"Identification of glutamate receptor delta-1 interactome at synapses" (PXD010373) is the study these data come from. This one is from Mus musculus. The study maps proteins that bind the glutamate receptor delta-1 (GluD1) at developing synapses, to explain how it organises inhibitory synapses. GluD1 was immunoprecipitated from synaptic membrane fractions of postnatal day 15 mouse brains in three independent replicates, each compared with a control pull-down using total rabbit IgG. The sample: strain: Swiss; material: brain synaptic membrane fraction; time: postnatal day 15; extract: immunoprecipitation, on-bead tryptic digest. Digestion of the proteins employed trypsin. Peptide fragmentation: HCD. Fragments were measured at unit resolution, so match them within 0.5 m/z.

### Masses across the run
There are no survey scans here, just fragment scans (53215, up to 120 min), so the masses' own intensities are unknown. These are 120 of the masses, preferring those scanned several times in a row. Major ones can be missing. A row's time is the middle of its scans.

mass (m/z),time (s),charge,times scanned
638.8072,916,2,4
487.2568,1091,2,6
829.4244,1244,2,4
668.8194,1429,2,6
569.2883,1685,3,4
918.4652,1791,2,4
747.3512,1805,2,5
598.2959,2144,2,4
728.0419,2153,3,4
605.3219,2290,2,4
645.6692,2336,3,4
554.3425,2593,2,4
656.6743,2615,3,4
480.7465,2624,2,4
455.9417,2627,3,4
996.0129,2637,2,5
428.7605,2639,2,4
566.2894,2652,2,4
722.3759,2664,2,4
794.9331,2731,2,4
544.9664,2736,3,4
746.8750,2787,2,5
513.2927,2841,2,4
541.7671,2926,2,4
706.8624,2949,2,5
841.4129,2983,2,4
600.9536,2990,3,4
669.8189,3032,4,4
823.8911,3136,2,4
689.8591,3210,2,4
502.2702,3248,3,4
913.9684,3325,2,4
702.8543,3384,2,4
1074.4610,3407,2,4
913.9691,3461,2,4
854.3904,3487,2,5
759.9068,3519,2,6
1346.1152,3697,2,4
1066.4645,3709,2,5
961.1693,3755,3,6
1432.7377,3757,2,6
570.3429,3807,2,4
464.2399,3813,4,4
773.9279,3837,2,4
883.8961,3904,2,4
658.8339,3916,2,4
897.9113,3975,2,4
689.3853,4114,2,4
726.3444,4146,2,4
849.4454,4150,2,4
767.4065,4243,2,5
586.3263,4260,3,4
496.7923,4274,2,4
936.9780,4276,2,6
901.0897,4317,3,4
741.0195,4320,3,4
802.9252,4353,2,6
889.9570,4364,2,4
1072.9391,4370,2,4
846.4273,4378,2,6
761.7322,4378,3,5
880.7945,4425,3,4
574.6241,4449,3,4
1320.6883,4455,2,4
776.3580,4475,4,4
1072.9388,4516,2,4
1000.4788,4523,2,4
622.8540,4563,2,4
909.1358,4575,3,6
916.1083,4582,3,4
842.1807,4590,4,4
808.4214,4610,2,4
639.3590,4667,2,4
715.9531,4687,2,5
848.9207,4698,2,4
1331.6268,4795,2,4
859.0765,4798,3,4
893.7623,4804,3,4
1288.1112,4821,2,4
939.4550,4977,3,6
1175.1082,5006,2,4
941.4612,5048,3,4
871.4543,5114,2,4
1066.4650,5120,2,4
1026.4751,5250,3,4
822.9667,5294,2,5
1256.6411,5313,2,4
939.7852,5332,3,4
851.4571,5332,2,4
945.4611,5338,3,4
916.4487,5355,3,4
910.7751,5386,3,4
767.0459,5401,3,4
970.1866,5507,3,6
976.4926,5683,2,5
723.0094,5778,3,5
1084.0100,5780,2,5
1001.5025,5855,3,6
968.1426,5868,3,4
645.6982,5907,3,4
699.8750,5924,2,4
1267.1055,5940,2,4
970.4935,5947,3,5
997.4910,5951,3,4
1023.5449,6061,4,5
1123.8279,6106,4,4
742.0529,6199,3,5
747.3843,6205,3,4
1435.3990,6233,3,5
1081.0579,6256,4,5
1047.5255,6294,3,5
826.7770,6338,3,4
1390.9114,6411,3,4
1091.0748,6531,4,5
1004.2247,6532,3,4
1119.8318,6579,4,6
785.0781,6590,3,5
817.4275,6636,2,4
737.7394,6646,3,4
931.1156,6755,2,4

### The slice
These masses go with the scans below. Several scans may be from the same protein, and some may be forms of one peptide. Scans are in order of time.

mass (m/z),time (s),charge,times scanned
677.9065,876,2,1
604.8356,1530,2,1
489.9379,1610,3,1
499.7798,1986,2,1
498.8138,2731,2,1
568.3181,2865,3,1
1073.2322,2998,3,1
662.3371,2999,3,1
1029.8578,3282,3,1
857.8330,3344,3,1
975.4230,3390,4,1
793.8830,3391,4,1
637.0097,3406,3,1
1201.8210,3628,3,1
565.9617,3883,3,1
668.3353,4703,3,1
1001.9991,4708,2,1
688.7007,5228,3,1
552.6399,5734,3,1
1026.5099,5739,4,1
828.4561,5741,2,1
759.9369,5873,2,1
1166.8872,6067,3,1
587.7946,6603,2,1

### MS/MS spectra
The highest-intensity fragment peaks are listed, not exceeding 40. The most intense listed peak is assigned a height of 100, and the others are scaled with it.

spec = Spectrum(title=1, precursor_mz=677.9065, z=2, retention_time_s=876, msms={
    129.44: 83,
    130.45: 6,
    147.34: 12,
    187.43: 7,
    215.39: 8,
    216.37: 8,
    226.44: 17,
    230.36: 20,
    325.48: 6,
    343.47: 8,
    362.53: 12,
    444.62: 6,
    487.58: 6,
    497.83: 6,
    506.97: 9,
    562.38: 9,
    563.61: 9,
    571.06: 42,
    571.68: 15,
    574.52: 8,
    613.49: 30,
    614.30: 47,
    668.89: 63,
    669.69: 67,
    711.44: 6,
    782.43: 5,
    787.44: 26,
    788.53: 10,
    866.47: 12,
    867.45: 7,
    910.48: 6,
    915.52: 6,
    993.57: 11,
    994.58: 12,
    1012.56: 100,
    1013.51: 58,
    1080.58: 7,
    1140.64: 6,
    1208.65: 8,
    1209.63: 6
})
Leading candidate: LTKPKPQAESKK - 99%
Annotated peaks: 147.34 is y1 | 187.43 is a2 | 215.39 is b2 | 325.48 is b3-H2O | 343.47 is b3 | 362.53 is y3 | 506.97 is y9^2+ | 562.38 is y5 | 571.06 is y10^2+ | 668.89 is precursor-H2O^2+ | 787.44 is y7 | 788.53 is y7 isotope | 915.52 is y8 | 993.57 is b9 | 994.58 is y9-H2O | 1012.56 is y9 | 1013.51 is y9 isotope | 1080.58 is b10 | 1140.64 is y10 | 1208.65 is b11 | 1209.63 is b11 isotope

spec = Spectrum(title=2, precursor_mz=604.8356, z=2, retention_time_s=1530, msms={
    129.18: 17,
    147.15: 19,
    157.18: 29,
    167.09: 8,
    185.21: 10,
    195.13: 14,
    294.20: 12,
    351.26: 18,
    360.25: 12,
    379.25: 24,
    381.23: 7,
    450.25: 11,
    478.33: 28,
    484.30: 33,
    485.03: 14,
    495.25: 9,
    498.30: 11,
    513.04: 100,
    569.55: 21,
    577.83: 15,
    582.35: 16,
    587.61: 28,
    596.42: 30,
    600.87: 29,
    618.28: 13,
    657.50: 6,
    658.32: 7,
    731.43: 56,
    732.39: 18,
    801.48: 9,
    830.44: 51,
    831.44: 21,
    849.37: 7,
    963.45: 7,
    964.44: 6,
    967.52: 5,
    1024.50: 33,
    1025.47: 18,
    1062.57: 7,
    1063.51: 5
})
Leading candidate: AIGHVIEEGGVK - 99%
Annotated peaks: 129.18 is y1-H2O | 147.15 is y1 | 157.18 is a2 | 167.09 is b2-H2O | 185.21 is b2 | 351.26 is a4 | 360.25 is y4 | 379.25 is b4 | 450.25 is a5 | 478.33 is b5 | 484.30 is y9^2+ | 513.04 is y10^2+ | 569.55 is y11^2+ | 618.28 is y6 | 731.43 is y7 | 732.39 is y7 isotope | 830.44 is y8 | 849.37 is b8 | 963.45 is b10 | 967.52 is y9 | 1024.50 is y10 | 1025.47 is y10 isotope | 1062.57 is b11 | 1063.51 is b11 isotope

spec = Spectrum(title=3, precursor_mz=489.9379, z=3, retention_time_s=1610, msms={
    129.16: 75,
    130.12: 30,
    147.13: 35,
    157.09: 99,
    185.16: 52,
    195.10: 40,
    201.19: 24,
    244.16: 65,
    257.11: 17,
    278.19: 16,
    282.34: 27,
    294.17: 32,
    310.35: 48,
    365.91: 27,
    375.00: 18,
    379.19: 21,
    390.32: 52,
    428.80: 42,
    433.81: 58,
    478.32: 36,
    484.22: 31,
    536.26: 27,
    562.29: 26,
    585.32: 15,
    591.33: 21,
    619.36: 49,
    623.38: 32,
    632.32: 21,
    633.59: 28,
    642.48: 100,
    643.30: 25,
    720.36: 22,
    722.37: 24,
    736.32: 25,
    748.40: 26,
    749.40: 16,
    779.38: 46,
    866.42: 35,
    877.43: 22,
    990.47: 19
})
Compared with scan 2, this peptide measures about 259.14 Da heavier. Shared peaks include scan 2's b2, b4, b5 and y1. Moved by the same mass, divided by the ion's charge: that scan's y4 to 619.36 (y6 here), y6 to 877.43 (y8 here), y7 to 990.47 (y9 here), y10^2+ to 642.48 (y12^2+ here).
Leading candidate: AIGHVIEEGGVKMK - 99%
Annotated peaks: 129.16 is y1-H2O | 147.13 is y1 | 157.09 is a2 | 185.16 is b2 | 278.19 is y2 | 310.35 is y6^2+ | 365.91 is y7-H2O^2+ | 375.00 is y7^2+ | 379.19 is b4 | 428.80 is y12^3+ | 478.32 is b5 | 484.22 is precursor-H2O^3+ | 536.26 is y10-H2O^2+ | 562.29 is y5 | 591.33 is b6 | 619.36 is y6 | 633.59 is y12-H2O^2+ | 642.48 is y12^2+ | 720.36 is b7 | 748.40 is y7 | 749.40 is y7 isotope | 877.43 is y8 | 990.47 is y9

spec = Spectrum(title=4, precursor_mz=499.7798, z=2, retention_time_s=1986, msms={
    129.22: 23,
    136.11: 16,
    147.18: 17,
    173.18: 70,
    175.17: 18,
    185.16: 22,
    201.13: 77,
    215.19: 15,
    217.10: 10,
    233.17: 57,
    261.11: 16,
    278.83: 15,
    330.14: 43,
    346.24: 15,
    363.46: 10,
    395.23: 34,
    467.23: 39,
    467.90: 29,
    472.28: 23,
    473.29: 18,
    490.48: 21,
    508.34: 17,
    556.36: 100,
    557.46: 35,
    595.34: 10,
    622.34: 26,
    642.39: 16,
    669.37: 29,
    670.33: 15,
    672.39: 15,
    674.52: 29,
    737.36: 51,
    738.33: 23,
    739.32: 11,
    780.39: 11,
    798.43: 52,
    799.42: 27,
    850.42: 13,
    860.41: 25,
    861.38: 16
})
Leading candidate: AEELPLAQK - 99%
Annotated peaks: 147.18 is y1 | 173.18 is a2 | 201.13 is b2 | 278.83 is y5^2+ | 330.14 is b3 | 346.24 is y3 | 556.36 is y5 | 557.46 is y5 isotope | 669.37 is y6 | 670.33 is y6 isotope | 798.43 is y7 | 799.42 is y7 isotope

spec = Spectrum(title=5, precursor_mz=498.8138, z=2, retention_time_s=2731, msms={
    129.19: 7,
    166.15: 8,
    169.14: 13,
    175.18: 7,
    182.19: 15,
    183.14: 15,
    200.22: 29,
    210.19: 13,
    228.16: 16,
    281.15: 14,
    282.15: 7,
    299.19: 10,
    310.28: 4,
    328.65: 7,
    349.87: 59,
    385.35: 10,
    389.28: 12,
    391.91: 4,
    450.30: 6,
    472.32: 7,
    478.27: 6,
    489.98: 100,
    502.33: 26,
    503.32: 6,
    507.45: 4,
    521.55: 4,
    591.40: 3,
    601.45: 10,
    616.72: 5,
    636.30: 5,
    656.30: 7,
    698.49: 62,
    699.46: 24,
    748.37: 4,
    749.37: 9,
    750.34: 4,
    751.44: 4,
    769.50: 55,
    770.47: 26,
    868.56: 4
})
Leading candidate: QVAPVLLTR - 99%
Annotated peaks: 175.18 is y1 | 200.22 is a2 | 210.19 is b2-H2O | 228.16 is b2 | 281.15 is b3-H2O | 299.19 is b3 | 349.87 is y6^2+ | 385.35 is y7^2+ | 389.28 is y3 | 478.27 is b5-NH3 | 489.98 is precursor-H2O^2+ | 502.33 is y4 | 503.32 is y4 isotope | 591.40 is b6-NH3 | 601.45 is y5 | 698.49 is y6 | 699.46 is y6 isotope | 751.44 is y7-H2O | 769.50 is y7 | 770.47 is y7 isotope | 868.56 is y8

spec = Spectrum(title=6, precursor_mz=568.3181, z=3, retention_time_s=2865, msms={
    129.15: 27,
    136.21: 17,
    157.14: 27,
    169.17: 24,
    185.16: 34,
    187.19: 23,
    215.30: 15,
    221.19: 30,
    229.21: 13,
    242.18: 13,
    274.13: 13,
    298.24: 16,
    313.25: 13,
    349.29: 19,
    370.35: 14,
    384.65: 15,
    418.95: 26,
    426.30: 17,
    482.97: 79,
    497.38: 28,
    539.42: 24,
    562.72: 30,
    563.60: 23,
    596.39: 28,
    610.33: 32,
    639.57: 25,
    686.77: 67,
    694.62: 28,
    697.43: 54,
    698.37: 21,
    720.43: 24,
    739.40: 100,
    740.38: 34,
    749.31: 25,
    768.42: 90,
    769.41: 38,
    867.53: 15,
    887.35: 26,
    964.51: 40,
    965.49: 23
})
Leading candidate: SPLQAIEPVATSAYKK - 99%
Annotated peaks: 129.15 is y1-H2O | 136.21 is immonium Y | 157.14 is a2 | 185.16 is b2 | 298.24 is b3 | 349.29 is y6^2+ | 370.35 is b7^2+ | 384.65 is y7^2+ | 418.95 is b8^2+ | 426.30 is b4 | 482.97 is y9^2+ | 497.38 is b5 | 562.72 is precursor-H2O^3+ | 596.39 is y5 | 610.33 is b6 | 639.57 is y12^2+ | 694.62 is y13-H2O^2+ | 697.43 is y6 | 698.37 is y6 isotope | 739.40 is b7 | 740.38 is b7 isotope | 768.42 is y7 | 769.41 is y7 isotope | 867.53 is y8 | 964.51 is y9 | 965.49 is y9 isotope

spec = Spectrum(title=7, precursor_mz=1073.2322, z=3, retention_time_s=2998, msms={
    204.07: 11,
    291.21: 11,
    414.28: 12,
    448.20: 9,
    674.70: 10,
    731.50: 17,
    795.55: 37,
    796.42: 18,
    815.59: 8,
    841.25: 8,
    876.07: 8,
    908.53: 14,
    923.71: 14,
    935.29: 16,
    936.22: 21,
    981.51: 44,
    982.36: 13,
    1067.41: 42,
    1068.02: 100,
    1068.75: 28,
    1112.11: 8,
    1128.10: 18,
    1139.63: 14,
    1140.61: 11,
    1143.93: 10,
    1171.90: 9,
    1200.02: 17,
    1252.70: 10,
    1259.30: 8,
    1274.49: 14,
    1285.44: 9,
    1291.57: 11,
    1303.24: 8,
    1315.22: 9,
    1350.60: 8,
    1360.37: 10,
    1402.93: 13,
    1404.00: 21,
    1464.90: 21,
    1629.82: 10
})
Leading candidate: YLHSLNIVHRDIKPENLLVYEHQDGSK - 90%
Annotated peaks: 291.21 is y3 | 414.28 is b3 | 731.50 is b12^2+ | 795.55 is b13^2+ | 908.53 is b15^2+ | 981.51 is y25^3+ | 1067.41 is precursor-H2O^3+ | 1128.10 is b19^2+ | 1139.63 is y19^2+ | 1274.49 is b21^2+ | 1402.93 is y24^2+ or y12

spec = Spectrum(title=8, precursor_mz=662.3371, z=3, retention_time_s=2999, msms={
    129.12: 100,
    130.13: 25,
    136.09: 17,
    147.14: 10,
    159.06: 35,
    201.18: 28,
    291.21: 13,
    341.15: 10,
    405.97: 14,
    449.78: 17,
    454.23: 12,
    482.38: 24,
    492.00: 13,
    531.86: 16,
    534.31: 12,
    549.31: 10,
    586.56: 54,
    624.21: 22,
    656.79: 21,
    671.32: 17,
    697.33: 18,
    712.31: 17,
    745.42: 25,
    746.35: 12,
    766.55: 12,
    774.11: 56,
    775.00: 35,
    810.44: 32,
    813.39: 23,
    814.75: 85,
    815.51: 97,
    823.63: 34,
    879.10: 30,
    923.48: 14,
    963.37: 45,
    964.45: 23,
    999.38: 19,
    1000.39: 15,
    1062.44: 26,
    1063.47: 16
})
Leading candidate: DIKPENLLVYEHQDGSK - 99%
Annotated peaks: 129.12 is y1-H2O | 136.09 is immonium Y | 147.14 is y1 | 201.18 is a2 | 291.21 is y3 | 405.97 is b7^2+ | 454.23 is b4 | 482.38 is y8^2+ | 531.86 is y9^2+ | 534.31 is y5 | 586.56 is y15^3+ | 624.21 is y16^3+ | 671.32 is y6 | 697.33 is b6 | 766.55 is y13^2+ | 810.44 is b7 | 814.75 is y14^2+ | 879.10 is y15^2+ | 923.48 is b8 | 963.37 is y8 | 964.45 is y8 isotope | 1062.44 is y9 | 1063.47 is y9 isotope

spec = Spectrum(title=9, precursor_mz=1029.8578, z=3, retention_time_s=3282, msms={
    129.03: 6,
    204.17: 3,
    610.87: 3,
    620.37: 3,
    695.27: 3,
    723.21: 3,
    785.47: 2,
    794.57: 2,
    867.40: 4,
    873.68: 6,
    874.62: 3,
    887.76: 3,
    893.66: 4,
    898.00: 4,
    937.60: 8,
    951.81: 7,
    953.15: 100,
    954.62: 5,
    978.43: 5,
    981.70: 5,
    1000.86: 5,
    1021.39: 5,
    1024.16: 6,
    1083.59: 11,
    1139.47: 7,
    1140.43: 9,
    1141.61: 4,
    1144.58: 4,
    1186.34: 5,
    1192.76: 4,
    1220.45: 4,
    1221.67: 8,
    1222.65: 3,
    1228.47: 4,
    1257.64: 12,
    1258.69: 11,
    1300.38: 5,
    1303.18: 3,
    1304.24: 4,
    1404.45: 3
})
Leading candidate: unassigned

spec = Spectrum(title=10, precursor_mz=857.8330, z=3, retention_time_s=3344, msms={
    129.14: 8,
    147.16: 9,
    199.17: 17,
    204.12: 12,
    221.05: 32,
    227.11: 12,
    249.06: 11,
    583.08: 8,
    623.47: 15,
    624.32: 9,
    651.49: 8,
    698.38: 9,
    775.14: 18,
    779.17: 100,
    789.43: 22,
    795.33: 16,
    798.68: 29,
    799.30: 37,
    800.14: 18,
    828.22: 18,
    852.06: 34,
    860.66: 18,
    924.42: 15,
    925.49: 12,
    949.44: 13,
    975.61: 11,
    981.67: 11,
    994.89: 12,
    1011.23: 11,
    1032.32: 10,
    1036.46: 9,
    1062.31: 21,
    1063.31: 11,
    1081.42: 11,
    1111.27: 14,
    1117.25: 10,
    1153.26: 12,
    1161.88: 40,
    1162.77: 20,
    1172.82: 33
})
Leading candidate: no confident match

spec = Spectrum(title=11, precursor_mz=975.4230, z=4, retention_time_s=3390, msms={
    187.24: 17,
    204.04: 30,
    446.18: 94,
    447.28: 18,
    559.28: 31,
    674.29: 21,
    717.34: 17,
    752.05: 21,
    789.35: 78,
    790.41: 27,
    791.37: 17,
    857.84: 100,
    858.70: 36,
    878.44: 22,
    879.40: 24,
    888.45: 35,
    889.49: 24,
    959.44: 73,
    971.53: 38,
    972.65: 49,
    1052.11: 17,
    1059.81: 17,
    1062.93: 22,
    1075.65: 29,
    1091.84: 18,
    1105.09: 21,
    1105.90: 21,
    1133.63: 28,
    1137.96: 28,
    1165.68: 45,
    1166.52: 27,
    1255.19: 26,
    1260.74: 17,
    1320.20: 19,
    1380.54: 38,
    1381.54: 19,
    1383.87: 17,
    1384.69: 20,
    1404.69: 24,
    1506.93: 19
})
Leading candidate: TDVLGVHEAEAEEPEAGKSEAEDDEEDEVDDLPSSR - 90%
Annotated peaks: 446.18 is y4 | 447.28 is y4 isotope | 559.28 is y5 | 674.29 is y6 | 717.34 is b21^3+ | 789.35 is y7 | 790.41 is y7 isotope | 888.45 is y8 | 889.49 is y8 isotope | 1059.81 is y29^3+ | 1075.65 is b21^2+ | 1137.96 is y21-H2O^2+ | 1255.19 is b24^2+ | 1380.54 is b13 | 1381.54 is b13 isotope | 1383.87 is b26^2+

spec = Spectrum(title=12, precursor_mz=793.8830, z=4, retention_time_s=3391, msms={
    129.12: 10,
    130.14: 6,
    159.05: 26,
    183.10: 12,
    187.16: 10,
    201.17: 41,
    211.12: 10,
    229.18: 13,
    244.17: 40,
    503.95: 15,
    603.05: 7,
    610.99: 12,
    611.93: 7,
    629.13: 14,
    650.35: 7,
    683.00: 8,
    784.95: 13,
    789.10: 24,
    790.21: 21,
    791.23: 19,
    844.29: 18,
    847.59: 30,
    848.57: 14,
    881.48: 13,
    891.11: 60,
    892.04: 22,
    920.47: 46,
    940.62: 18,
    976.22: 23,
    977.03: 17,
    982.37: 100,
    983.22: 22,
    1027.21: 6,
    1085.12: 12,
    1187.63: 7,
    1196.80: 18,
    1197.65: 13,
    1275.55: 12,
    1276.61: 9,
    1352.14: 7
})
Leading candidate: EVWTQHPGEGTAVSGGSEEKDFSDVTVVPK - 90%
Annotated peaks: 129.12 is y1-H2O | 159.05 is immonium W | 201.17 is a2 | 211.12 is b2-H2O | 229.18 is b2 | 244.17 is y2 | 844.29 is y8 | 847.59 is y16^2+ | 891.11 is y17^2+ | 920.47 is y27^3+ | 940.62 is y18^2+ | 976.22 is y19^2+ | 982.37 is y28^3+ | 1187.63 is y24-H2O^2+ | 1196.80 is y24^2+ | 1275.55 is b12-H2O

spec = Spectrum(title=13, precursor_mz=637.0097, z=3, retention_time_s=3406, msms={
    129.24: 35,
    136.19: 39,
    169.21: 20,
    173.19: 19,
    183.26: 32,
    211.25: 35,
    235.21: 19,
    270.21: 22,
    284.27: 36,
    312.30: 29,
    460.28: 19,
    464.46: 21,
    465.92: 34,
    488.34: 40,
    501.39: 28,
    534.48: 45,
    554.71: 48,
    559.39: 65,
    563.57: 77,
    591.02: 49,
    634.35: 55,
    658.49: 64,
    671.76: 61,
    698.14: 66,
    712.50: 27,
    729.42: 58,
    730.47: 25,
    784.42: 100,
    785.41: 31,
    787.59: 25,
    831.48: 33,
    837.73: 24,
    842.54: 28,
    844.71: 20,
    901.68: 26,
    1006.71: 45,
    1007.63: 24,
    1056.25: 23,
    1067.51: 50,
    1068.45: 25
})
Leading candidate: LRDGNLDPGELAVAAAAQK - 90%
Annotated peaks: 270.21 is b2 | 488.34 is y5 | 534.48 is b10^2+ | 559.39 is y6 | 563.57 is y12^2+ | 591.02 is b11^2+ | 658.49 is y7 | 712.50 is y8-NH3 | 729.42 is y8 | 730.47 is y8 isotope | 784.42 is b7 | 785.41 is b7 isotope | 842.54 is y9 | 1067.51 is b10 | 1068.45 is b10 isotope

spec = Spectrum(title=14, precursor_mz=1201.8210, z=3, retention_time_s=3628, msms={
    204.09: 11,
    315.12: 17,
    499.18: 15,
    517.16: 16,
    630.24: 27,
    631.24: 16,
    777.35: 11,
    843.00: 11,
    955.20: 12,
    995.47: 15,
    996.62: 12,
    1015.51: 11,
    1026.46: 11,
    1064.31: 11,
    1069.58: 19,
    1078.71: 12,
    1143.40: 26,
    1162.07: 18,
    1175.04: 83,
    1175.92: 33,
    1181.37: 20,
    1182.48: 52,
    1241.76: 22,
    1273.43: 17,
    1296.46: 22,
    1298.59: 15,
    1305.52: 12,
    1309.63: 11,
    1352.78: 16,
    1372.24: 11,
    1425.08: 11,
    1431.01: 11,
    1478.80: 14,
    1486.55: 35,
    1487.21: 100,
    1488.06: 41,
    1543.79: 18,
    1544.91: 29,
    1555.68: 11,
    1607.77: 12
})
Leading candidate: unidentified

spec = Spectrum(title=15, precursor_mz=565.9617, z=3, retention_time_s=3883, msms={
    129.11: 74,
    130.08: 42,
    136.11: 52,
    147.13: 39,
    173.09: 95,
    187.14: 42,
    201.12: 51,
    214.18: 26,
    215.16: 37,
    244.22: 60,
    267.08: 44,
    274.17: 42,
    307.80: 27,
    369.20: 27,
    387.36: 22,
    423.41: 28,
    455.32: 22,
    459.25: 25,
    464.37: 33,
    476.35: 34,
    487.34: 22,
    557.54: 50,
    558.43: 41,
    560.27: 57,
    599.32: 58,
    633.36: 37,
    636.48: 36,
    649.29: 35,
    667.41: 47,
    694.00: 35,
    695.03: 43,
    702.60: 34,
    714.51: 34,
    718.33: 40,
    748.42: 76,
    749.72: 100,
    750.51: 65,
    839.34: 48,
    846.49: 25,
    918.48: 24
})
Leading candidate: unassigned

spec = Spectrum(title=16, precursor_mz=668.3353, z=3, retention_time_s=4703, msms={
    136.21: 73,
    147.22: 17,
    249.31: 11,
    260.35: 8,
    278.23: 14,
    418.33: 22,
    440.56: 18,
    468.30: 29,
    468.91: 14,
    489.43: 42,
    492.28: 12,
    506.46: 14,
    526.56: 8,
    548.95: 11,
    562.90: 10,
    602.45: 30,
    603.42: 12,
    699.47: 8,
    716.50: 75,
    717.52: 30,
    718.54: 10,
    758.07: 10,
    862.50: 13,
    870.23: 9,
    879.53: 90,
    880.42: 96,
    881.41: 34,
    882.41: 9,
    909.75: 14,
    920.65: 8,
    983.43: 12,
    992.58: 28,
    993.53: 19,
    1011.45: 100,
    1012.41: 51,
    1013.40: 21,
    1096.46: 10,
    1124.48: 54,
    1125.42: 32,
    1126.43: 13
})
Leading candidate: YTERDASGMLYNLASAIK - 99%
Annotated peaks: 136.21 is immonium Y | 147.22 is y1 | 260.35 is y2 | 418.33 is y4 | 440.56 is y8^2+ or b8^2+ | 489.43 is y5 | 506.46 is b9^2+ | 602.45 is y6 | 603.42 is y6 isotope | 699.47 is y7-NH3 | 716.50 is y7 | 717.52 is y7 isotope | 758.07 is b13^2+ | 862.50 is y8-NH3 or b8-H2O | 870.23 is y16^2+ | 879.53 is y8 | 880.42 is b8 | 881.41 is b8 isotope | 992.58 is y9 | 993.53 is y9 isotope | 1011.45 is b9 | 1012.41 is b9 isotope | 1124.48 is b10 | 1125.42 is b10 isotope

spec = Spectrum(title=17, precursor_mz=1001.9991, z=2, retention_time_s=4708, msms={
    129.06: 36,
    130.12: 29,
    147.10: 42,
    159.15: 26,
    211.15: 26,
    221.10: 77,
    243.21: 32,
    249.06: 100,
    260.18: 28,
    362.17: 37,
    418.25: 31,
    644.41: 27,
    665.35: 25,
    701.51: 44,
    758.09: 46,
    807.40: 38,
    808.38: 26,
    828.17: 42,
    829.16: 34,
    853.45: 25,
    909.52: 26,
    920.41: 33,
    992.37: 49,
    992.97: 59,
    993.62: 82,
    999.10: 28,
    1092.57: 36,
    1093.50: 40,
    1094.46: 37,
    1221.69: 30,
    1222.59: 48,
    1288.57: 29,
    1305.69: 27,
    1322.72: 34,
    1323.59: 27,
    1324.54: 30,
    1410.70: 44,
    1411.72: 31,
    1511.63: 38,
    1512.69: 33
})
Same neutral mass as scan 16, in a different charge state and at about the same time. Shared peaks include scan 16's b13^2+, y1, y2, y4 and y9.
Leading candidate: YTERDASGMLYNLASAIK - 99%
Annotated peaks: 129.06 is y1-H2O | 147.10 is y1 | 260.18 is y2 | 418.25 is y4 | 644.41 is b11^2+ | 665.35 is b5 | 701.51 is b12^2+ | 758.09 is b13^2+ | 920.41 is y17^2+ | 992.37 is y9 | 992.97 is precursor-H2O^2+

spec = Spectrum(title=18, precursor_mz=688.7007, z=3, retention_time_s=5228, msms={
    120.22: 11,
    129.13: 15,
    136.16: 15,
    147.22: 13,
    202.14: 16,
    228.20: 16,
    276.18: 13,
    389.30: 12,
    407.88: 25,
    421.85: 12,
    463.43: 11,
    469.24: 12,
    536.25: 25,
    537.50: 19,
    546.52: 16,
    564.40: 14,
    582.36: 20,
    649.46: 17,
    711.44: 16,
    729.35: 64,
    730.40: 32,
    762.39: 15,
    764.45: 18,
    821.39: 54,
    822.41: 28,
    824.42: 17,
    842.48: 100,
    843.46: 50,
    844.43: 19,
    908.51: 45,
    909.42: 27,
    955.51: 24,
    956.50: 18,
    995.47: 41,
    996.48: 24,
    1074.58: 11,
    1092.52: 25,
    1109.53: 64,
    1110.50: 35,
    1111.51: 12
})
Leading candidate: MIHSLFLINSSGDIFLEK - 99%
Annotated peaks: 129.13 is y1-H2O | 147.22 is y1 | 276.18 is y2 | 389.30 is y3 | 421.85 is b7^2+ | 469.24 is b4 | 536.25 is y4 | 582.36 is b5 | 649.46 is y5 | 711.44 is b6-H2O | 729.35 is b6 | 730.40 is b6 isotope | 764.45 is y6 | 821.39 is y7 | 822.41 is y7 isotope | 824.42 is b7-H2O | 842.48 is b7 | 843.46 is b7 isotope | 908.51 is y8 | 909.42 is y8 isotope | 955.51 is b8 | 956.50 is b8 isotope | 995.47 is y9 | 996.48 is y9 isotope | 1092.52 is y10-NH3 | 1109.53 is y10 | 1110.50 is y10 isotope

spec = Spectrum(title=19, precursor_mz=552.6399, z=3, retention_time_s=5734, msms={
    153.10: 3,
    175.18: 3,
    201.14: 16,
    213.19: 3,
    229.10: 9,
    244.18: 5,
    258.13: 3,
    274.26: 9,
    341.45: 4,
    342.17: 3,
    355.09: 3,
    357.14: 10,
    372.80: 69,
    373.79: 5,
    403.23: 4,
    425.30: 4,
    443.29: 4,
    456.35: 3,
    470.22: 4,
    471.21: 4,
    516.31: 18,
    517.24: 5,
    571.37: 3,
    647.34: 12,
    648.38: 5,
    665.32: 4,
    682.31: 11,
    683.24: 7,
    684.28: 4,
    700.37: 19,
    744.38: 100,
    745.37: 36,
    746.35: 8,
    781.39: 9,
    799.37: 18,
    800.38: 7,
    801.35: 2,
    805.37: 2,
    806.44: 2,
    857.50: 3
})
Leading candidate: QEVLTEVIPMLEVR - 99%
Annotated peaks: 175.18 is y1 | 258.13 is b2 | 274.26 is y2 | 357.14 is b3 | 372.80 is y6^2+ | 403.23 is y3 | 470.22 is b4 | 516.31 is y4 | 517.24 is y4 isotope | 571.37 is b5 | 647.34 is y5 | 648.38 is y5 isotope | 682.31 is b6-H2O | 700.37 is b6 | 744.38 is y6 | 745.37 is y6 isotope | 781.39 is b7-H2O | 799.37 is b7 | 800.38 is b7 isotope | 857.50 is y7

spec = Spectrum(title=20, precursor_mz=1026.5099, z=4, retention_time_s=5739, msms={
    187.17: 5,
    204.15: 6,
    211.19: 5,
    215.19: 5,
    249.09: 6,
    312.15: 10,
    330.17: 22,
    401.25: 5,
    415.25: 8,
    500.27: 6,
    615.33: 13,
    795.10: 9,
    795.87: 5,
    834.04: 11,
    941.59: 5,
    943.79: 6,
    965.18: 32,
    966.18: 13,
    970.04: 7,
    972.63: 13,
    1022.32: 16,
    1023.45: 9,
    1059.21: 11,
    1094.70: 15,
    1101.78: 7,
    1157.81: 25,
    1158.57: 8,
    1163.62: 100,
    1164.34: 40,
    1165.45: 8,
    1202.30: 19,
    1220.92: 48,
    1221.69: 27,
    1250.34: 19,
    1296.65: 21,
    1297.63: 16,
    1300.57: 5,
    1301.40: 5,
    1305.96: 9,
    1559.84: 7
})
Leading candidate: LTDLGDPSEPVHLQTPTLGSDPAATPDLSHNQFFWLGK isolated at M+1 - 85% or other - 15%
Annotated peaks: 204.15 is y2 | 215.19 is b2 | 312.15 is b3-H2O | 330.17 is b3 | 415.25 is a4 | 500.27 is b5 | 615.33 is b6 | 795.10 is y13^2+ | 834.04 is y23^3+ | 965.18 is y17^2+ | 1059.21 is y29^3+ | 1094.70 is y20^2+ | 1163.62 is y32^3+ | 1220.92 is y34^3+ | 1250.34 is y23^2+ | 1296.65 is y36^3+ | 1305.96 is b26^2+

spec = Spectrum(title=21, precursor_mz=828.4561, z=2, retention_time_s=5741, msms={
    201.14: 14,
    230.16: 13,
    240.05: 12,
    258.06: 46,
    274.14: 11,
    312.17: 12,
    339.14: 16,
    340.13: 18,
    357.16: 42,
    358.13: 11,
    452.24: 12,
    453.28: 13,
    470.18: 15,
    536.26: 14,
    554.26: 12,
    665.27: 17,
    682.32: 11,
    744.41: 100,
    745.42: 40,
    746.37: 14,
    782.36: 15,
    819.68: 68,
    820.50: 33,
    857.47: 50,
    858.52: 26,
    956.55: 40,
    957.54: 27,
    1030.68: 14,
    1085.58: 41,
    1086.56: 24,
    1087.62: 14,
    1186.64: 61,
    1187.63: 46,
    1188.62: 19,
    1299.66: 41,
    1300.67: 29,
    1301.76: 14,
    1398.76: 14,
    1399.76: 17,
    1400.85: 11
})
Same neutral mass as scan 19, at another charge and at about the same time. Recurring here: scan 19's b2, b3, b4, y2, y6 and y7.
Leading candidate: QEVLTEVIPMLEVR - 99%
Annotated peaks: 230.16 is a2 | 240.05 is b2-H2O | 258.06 is b2 | 274.14 is y2 | 339.14 is b3-H2O | 340.13 is b3-NH3 | 357.16 is b3 | 358.13 is b3 isotope | 452.24 is b4-H2O | 453.28 is b4-NH3 | 470.18 is b4 | 554.26 is b5-NH3 | 682.32 is b6-H2O | 744.41 is y6 | 745.42 is y6 isotope | 782.36 is b7-NH3 | 819.68 is precursor-H2O^2+ | 857.47 is y7 | 858.52 is y7 isotope | 956.55 is y8 | 957.54 is y8 isotope | 1085.58 is y9 | 1086.56 is y9 isotope | 1186.64 is y10 | 1187.63 is y10 isotope | 1299.66 is y11 | 1300.67 is y11 isotope | 1398.76 is y12

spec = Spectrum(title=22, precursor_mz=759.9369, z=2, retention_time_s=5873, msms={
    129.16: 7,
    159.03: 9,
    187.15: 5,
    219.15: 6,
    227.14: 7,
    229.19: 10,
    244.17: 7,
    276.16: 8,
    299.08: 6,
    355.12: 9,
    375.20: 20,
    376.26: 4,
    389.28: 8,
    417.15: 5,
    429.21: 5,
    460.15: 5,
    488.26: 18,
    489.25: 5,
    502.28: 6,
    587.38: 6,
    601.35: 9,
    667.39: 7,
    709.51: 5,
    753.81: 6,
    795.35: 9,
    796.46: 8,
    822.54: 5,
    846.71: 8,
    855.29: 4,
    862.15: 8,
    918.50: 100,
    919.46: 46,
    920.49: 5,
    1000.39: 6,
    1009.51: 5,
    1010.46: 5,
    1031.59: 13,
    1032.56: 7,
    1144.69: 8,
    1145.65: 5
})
Leading candidate: VFQLLPSFPTLTR - 99%
Annotated peaks: 219.15 is a2 | 229.19 is b2-H2O | 276.16 is y2 | 375.20 is b3 | 376.26 is b3 isotope | 389.28 is y3 | 488.26 is b4 | 489.25 is b4 isotope | 587.38 is y5 | 601.35 is b5 | 918.50 is y8 | 919.46 is y8 isotope | 1031.59 is y9 | 1032.56 is y9 isotope | 1144.69 is y10 | 1145.65 is y10 isotope

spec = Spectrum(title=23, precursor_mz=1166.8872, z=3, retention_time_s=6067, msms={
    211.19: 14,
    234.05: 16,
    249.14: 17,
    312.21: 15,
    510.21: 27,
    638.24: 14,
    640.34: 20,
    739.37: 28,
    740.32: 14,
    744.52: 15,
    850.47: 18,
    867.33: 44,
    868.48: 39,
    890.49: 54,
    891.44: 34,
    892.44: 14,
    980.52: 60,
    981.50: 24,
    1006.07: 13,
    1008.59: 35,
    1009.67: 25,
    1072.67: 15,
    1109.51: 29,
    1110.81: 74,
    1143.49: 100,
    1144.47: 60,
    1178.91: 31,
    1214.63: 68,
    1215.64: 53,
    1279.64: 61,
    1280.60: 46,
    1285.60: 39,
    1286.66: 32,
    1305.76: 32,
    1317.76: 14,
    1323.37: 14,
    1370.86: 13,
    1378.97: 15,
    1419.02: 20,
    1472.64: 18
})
Leading candidate: KSPLTICFPEYPGSNTYEDAAAYIQTQFESK - 90%
Annotated peaks: 234.05 is y2 | 510.21 is y4 | 638.24 is y5 | 640.34 is b6 | 739.37 is y6 | 740.32 is y6 isotope | 850.47 is y7-NH3 | 867.33 is y7 | 890.49 is b8 | 891.44 is b8 isotope | 980.52 is y8 | 981.50 is y8 isotope | 1110.81 is y20^2+ | 1143.49 is y9 | 1144.47 is y9 isotope | 1178.91 is b22^2+ | 1214.63 is y10 | 1215.64 is y10 isotope | 1279.64 is b11 | 1280.60 is b11 isotope | 1285.60 is y11 | 1286.66 is y11 isotope | 1378.97 is y24^2+

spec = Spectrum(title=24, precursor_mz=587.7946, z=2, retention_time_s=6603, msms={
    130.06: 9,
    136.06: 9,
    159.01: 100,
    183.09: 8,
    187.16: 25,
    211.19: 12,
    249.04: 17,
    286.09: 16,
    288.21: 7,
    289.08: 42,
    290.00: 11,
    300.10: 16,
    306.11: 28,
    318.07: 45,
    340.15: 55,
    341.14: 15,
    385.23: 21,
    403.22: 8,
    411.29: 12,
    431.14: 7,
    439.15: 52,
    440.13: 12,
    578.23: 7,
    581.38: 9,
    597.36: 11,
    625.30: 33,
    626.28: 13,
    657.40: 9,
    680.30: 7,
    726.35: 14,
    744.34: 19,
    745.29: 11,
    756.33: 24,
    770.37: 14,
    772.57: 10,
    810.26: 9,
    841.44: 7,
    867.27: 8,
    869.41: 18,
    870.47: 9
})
Leading candidate: EGMIPLEVWT - 99%
Annotated peaks: 187.16 is b2 | 288.21 is y2-H2O | 289.08 is y2-NH3 | 300.10 is b3-H2O | 306.11 is y2 | 318.07 is b3 | 403.22 is a4 | 431.14 is b4 | 726.35 is y6-H2O | 744.34 is y6 | 745.29 is y6 isotope | 770.37 is b7 | 841.44 is a8 | 869.41 is b8 | 870.47 is b8 isotope

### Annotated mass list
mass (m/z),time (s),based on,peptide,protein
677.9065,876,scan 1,LTKPKPQAESKK,Ptn
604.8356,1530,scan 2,AIGHVIEEGGVK,Septin3
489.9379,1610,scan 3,AIGHVIEEGGVKMK,Septin3
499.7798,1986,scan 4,AEELPLAQK,Dync2i1
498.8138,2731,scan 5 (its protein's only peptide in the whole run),QVAPVLLTR,Mapkbp1 (rests on one peptide)
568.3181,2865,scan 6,SPLQAIEPVATSAYKK,Dync2i1
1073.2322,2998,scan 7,YLHSLNIVHRDIKPENLLVYEHQDGSK,Dclk1
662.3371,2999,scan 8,DIKPENLLVYEHQDGSK,Dclk1
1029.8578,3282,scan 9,unknown,-
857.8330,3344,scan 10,unknown,-
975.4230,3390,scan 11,TDVLGVHEAEAEEPEAGKSEAEDDEEDEVDDLPSSR,Ksr1
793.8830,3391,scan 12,EVWTQHPGEGTAVSGGSEEKDFSDVTVVPK,Dync2i1
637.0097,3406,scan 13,LRDGNLDPGELAVAAAAQK,Vars2
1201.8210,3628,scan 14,unknown,-
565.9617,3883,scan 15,unknown,-
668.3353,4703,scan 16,YTERDASGMLYNLASAIK,Dclk1
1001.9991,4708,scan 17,YTERDASGMLYNLASAIK,Dclk1
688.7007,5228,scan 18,MIHSLFLINSSGDIFLEK,Ap3m2
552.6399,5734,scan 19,QEVLTEVIPMLEVR,Stxbp5
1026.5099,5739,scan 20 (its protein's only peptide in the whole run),LTDLGDPSEPVHLQTPTLGSDPAATPDLSHNQFFWLGK isolated at M+1,Pld2 (rests on one peptide)
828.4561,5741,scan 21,QEVLTEVIPMLEVR,Stxbp5
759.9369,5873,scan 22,VFQLLPSFPTLTR,Ksr1
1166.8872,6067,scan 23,KSPLTICFPEYPGSNTYEDAAAYIQTQFESK,Gnao1
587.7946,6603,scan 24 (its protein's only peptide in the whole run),EGMIPLEVWT,Pld2 (rests on one peptide)

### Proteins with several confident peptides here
- Scans 2 and 3: 2 peptides of Neuronal-specific septin-3 (Septin3, Q9Z1S5). These scans cover residues 107-120 of its 350 residues.
- Scans 4, 6 and 12: 3 peptides of Cytoplasmic dynein 2 intermediate chain 1 (Dync2i1, Q8C761). These scans cover residues 348-356, 496-525 and 706-721 of its 999 residues.
- Scans 7, 8, 16 and 17: 3 peptides of Serine/threonine-protein kinase DCLK1 (Dclk1, Q9JLM8). These scans cover residues 499-543 of its 756 residues.
- Scans 11 and 22: 2 peptides of Kinase suppressor of Ras 1 (Ksr1, Q61097). These scans cover residues 282-294 and 500-535 of its 873 residues.
- Scans 20 and 24: 2 peptides of Phospholipase D2 (Pld2, P97813). These scans cover residues 472-509 and 924-933 of its 933 residues.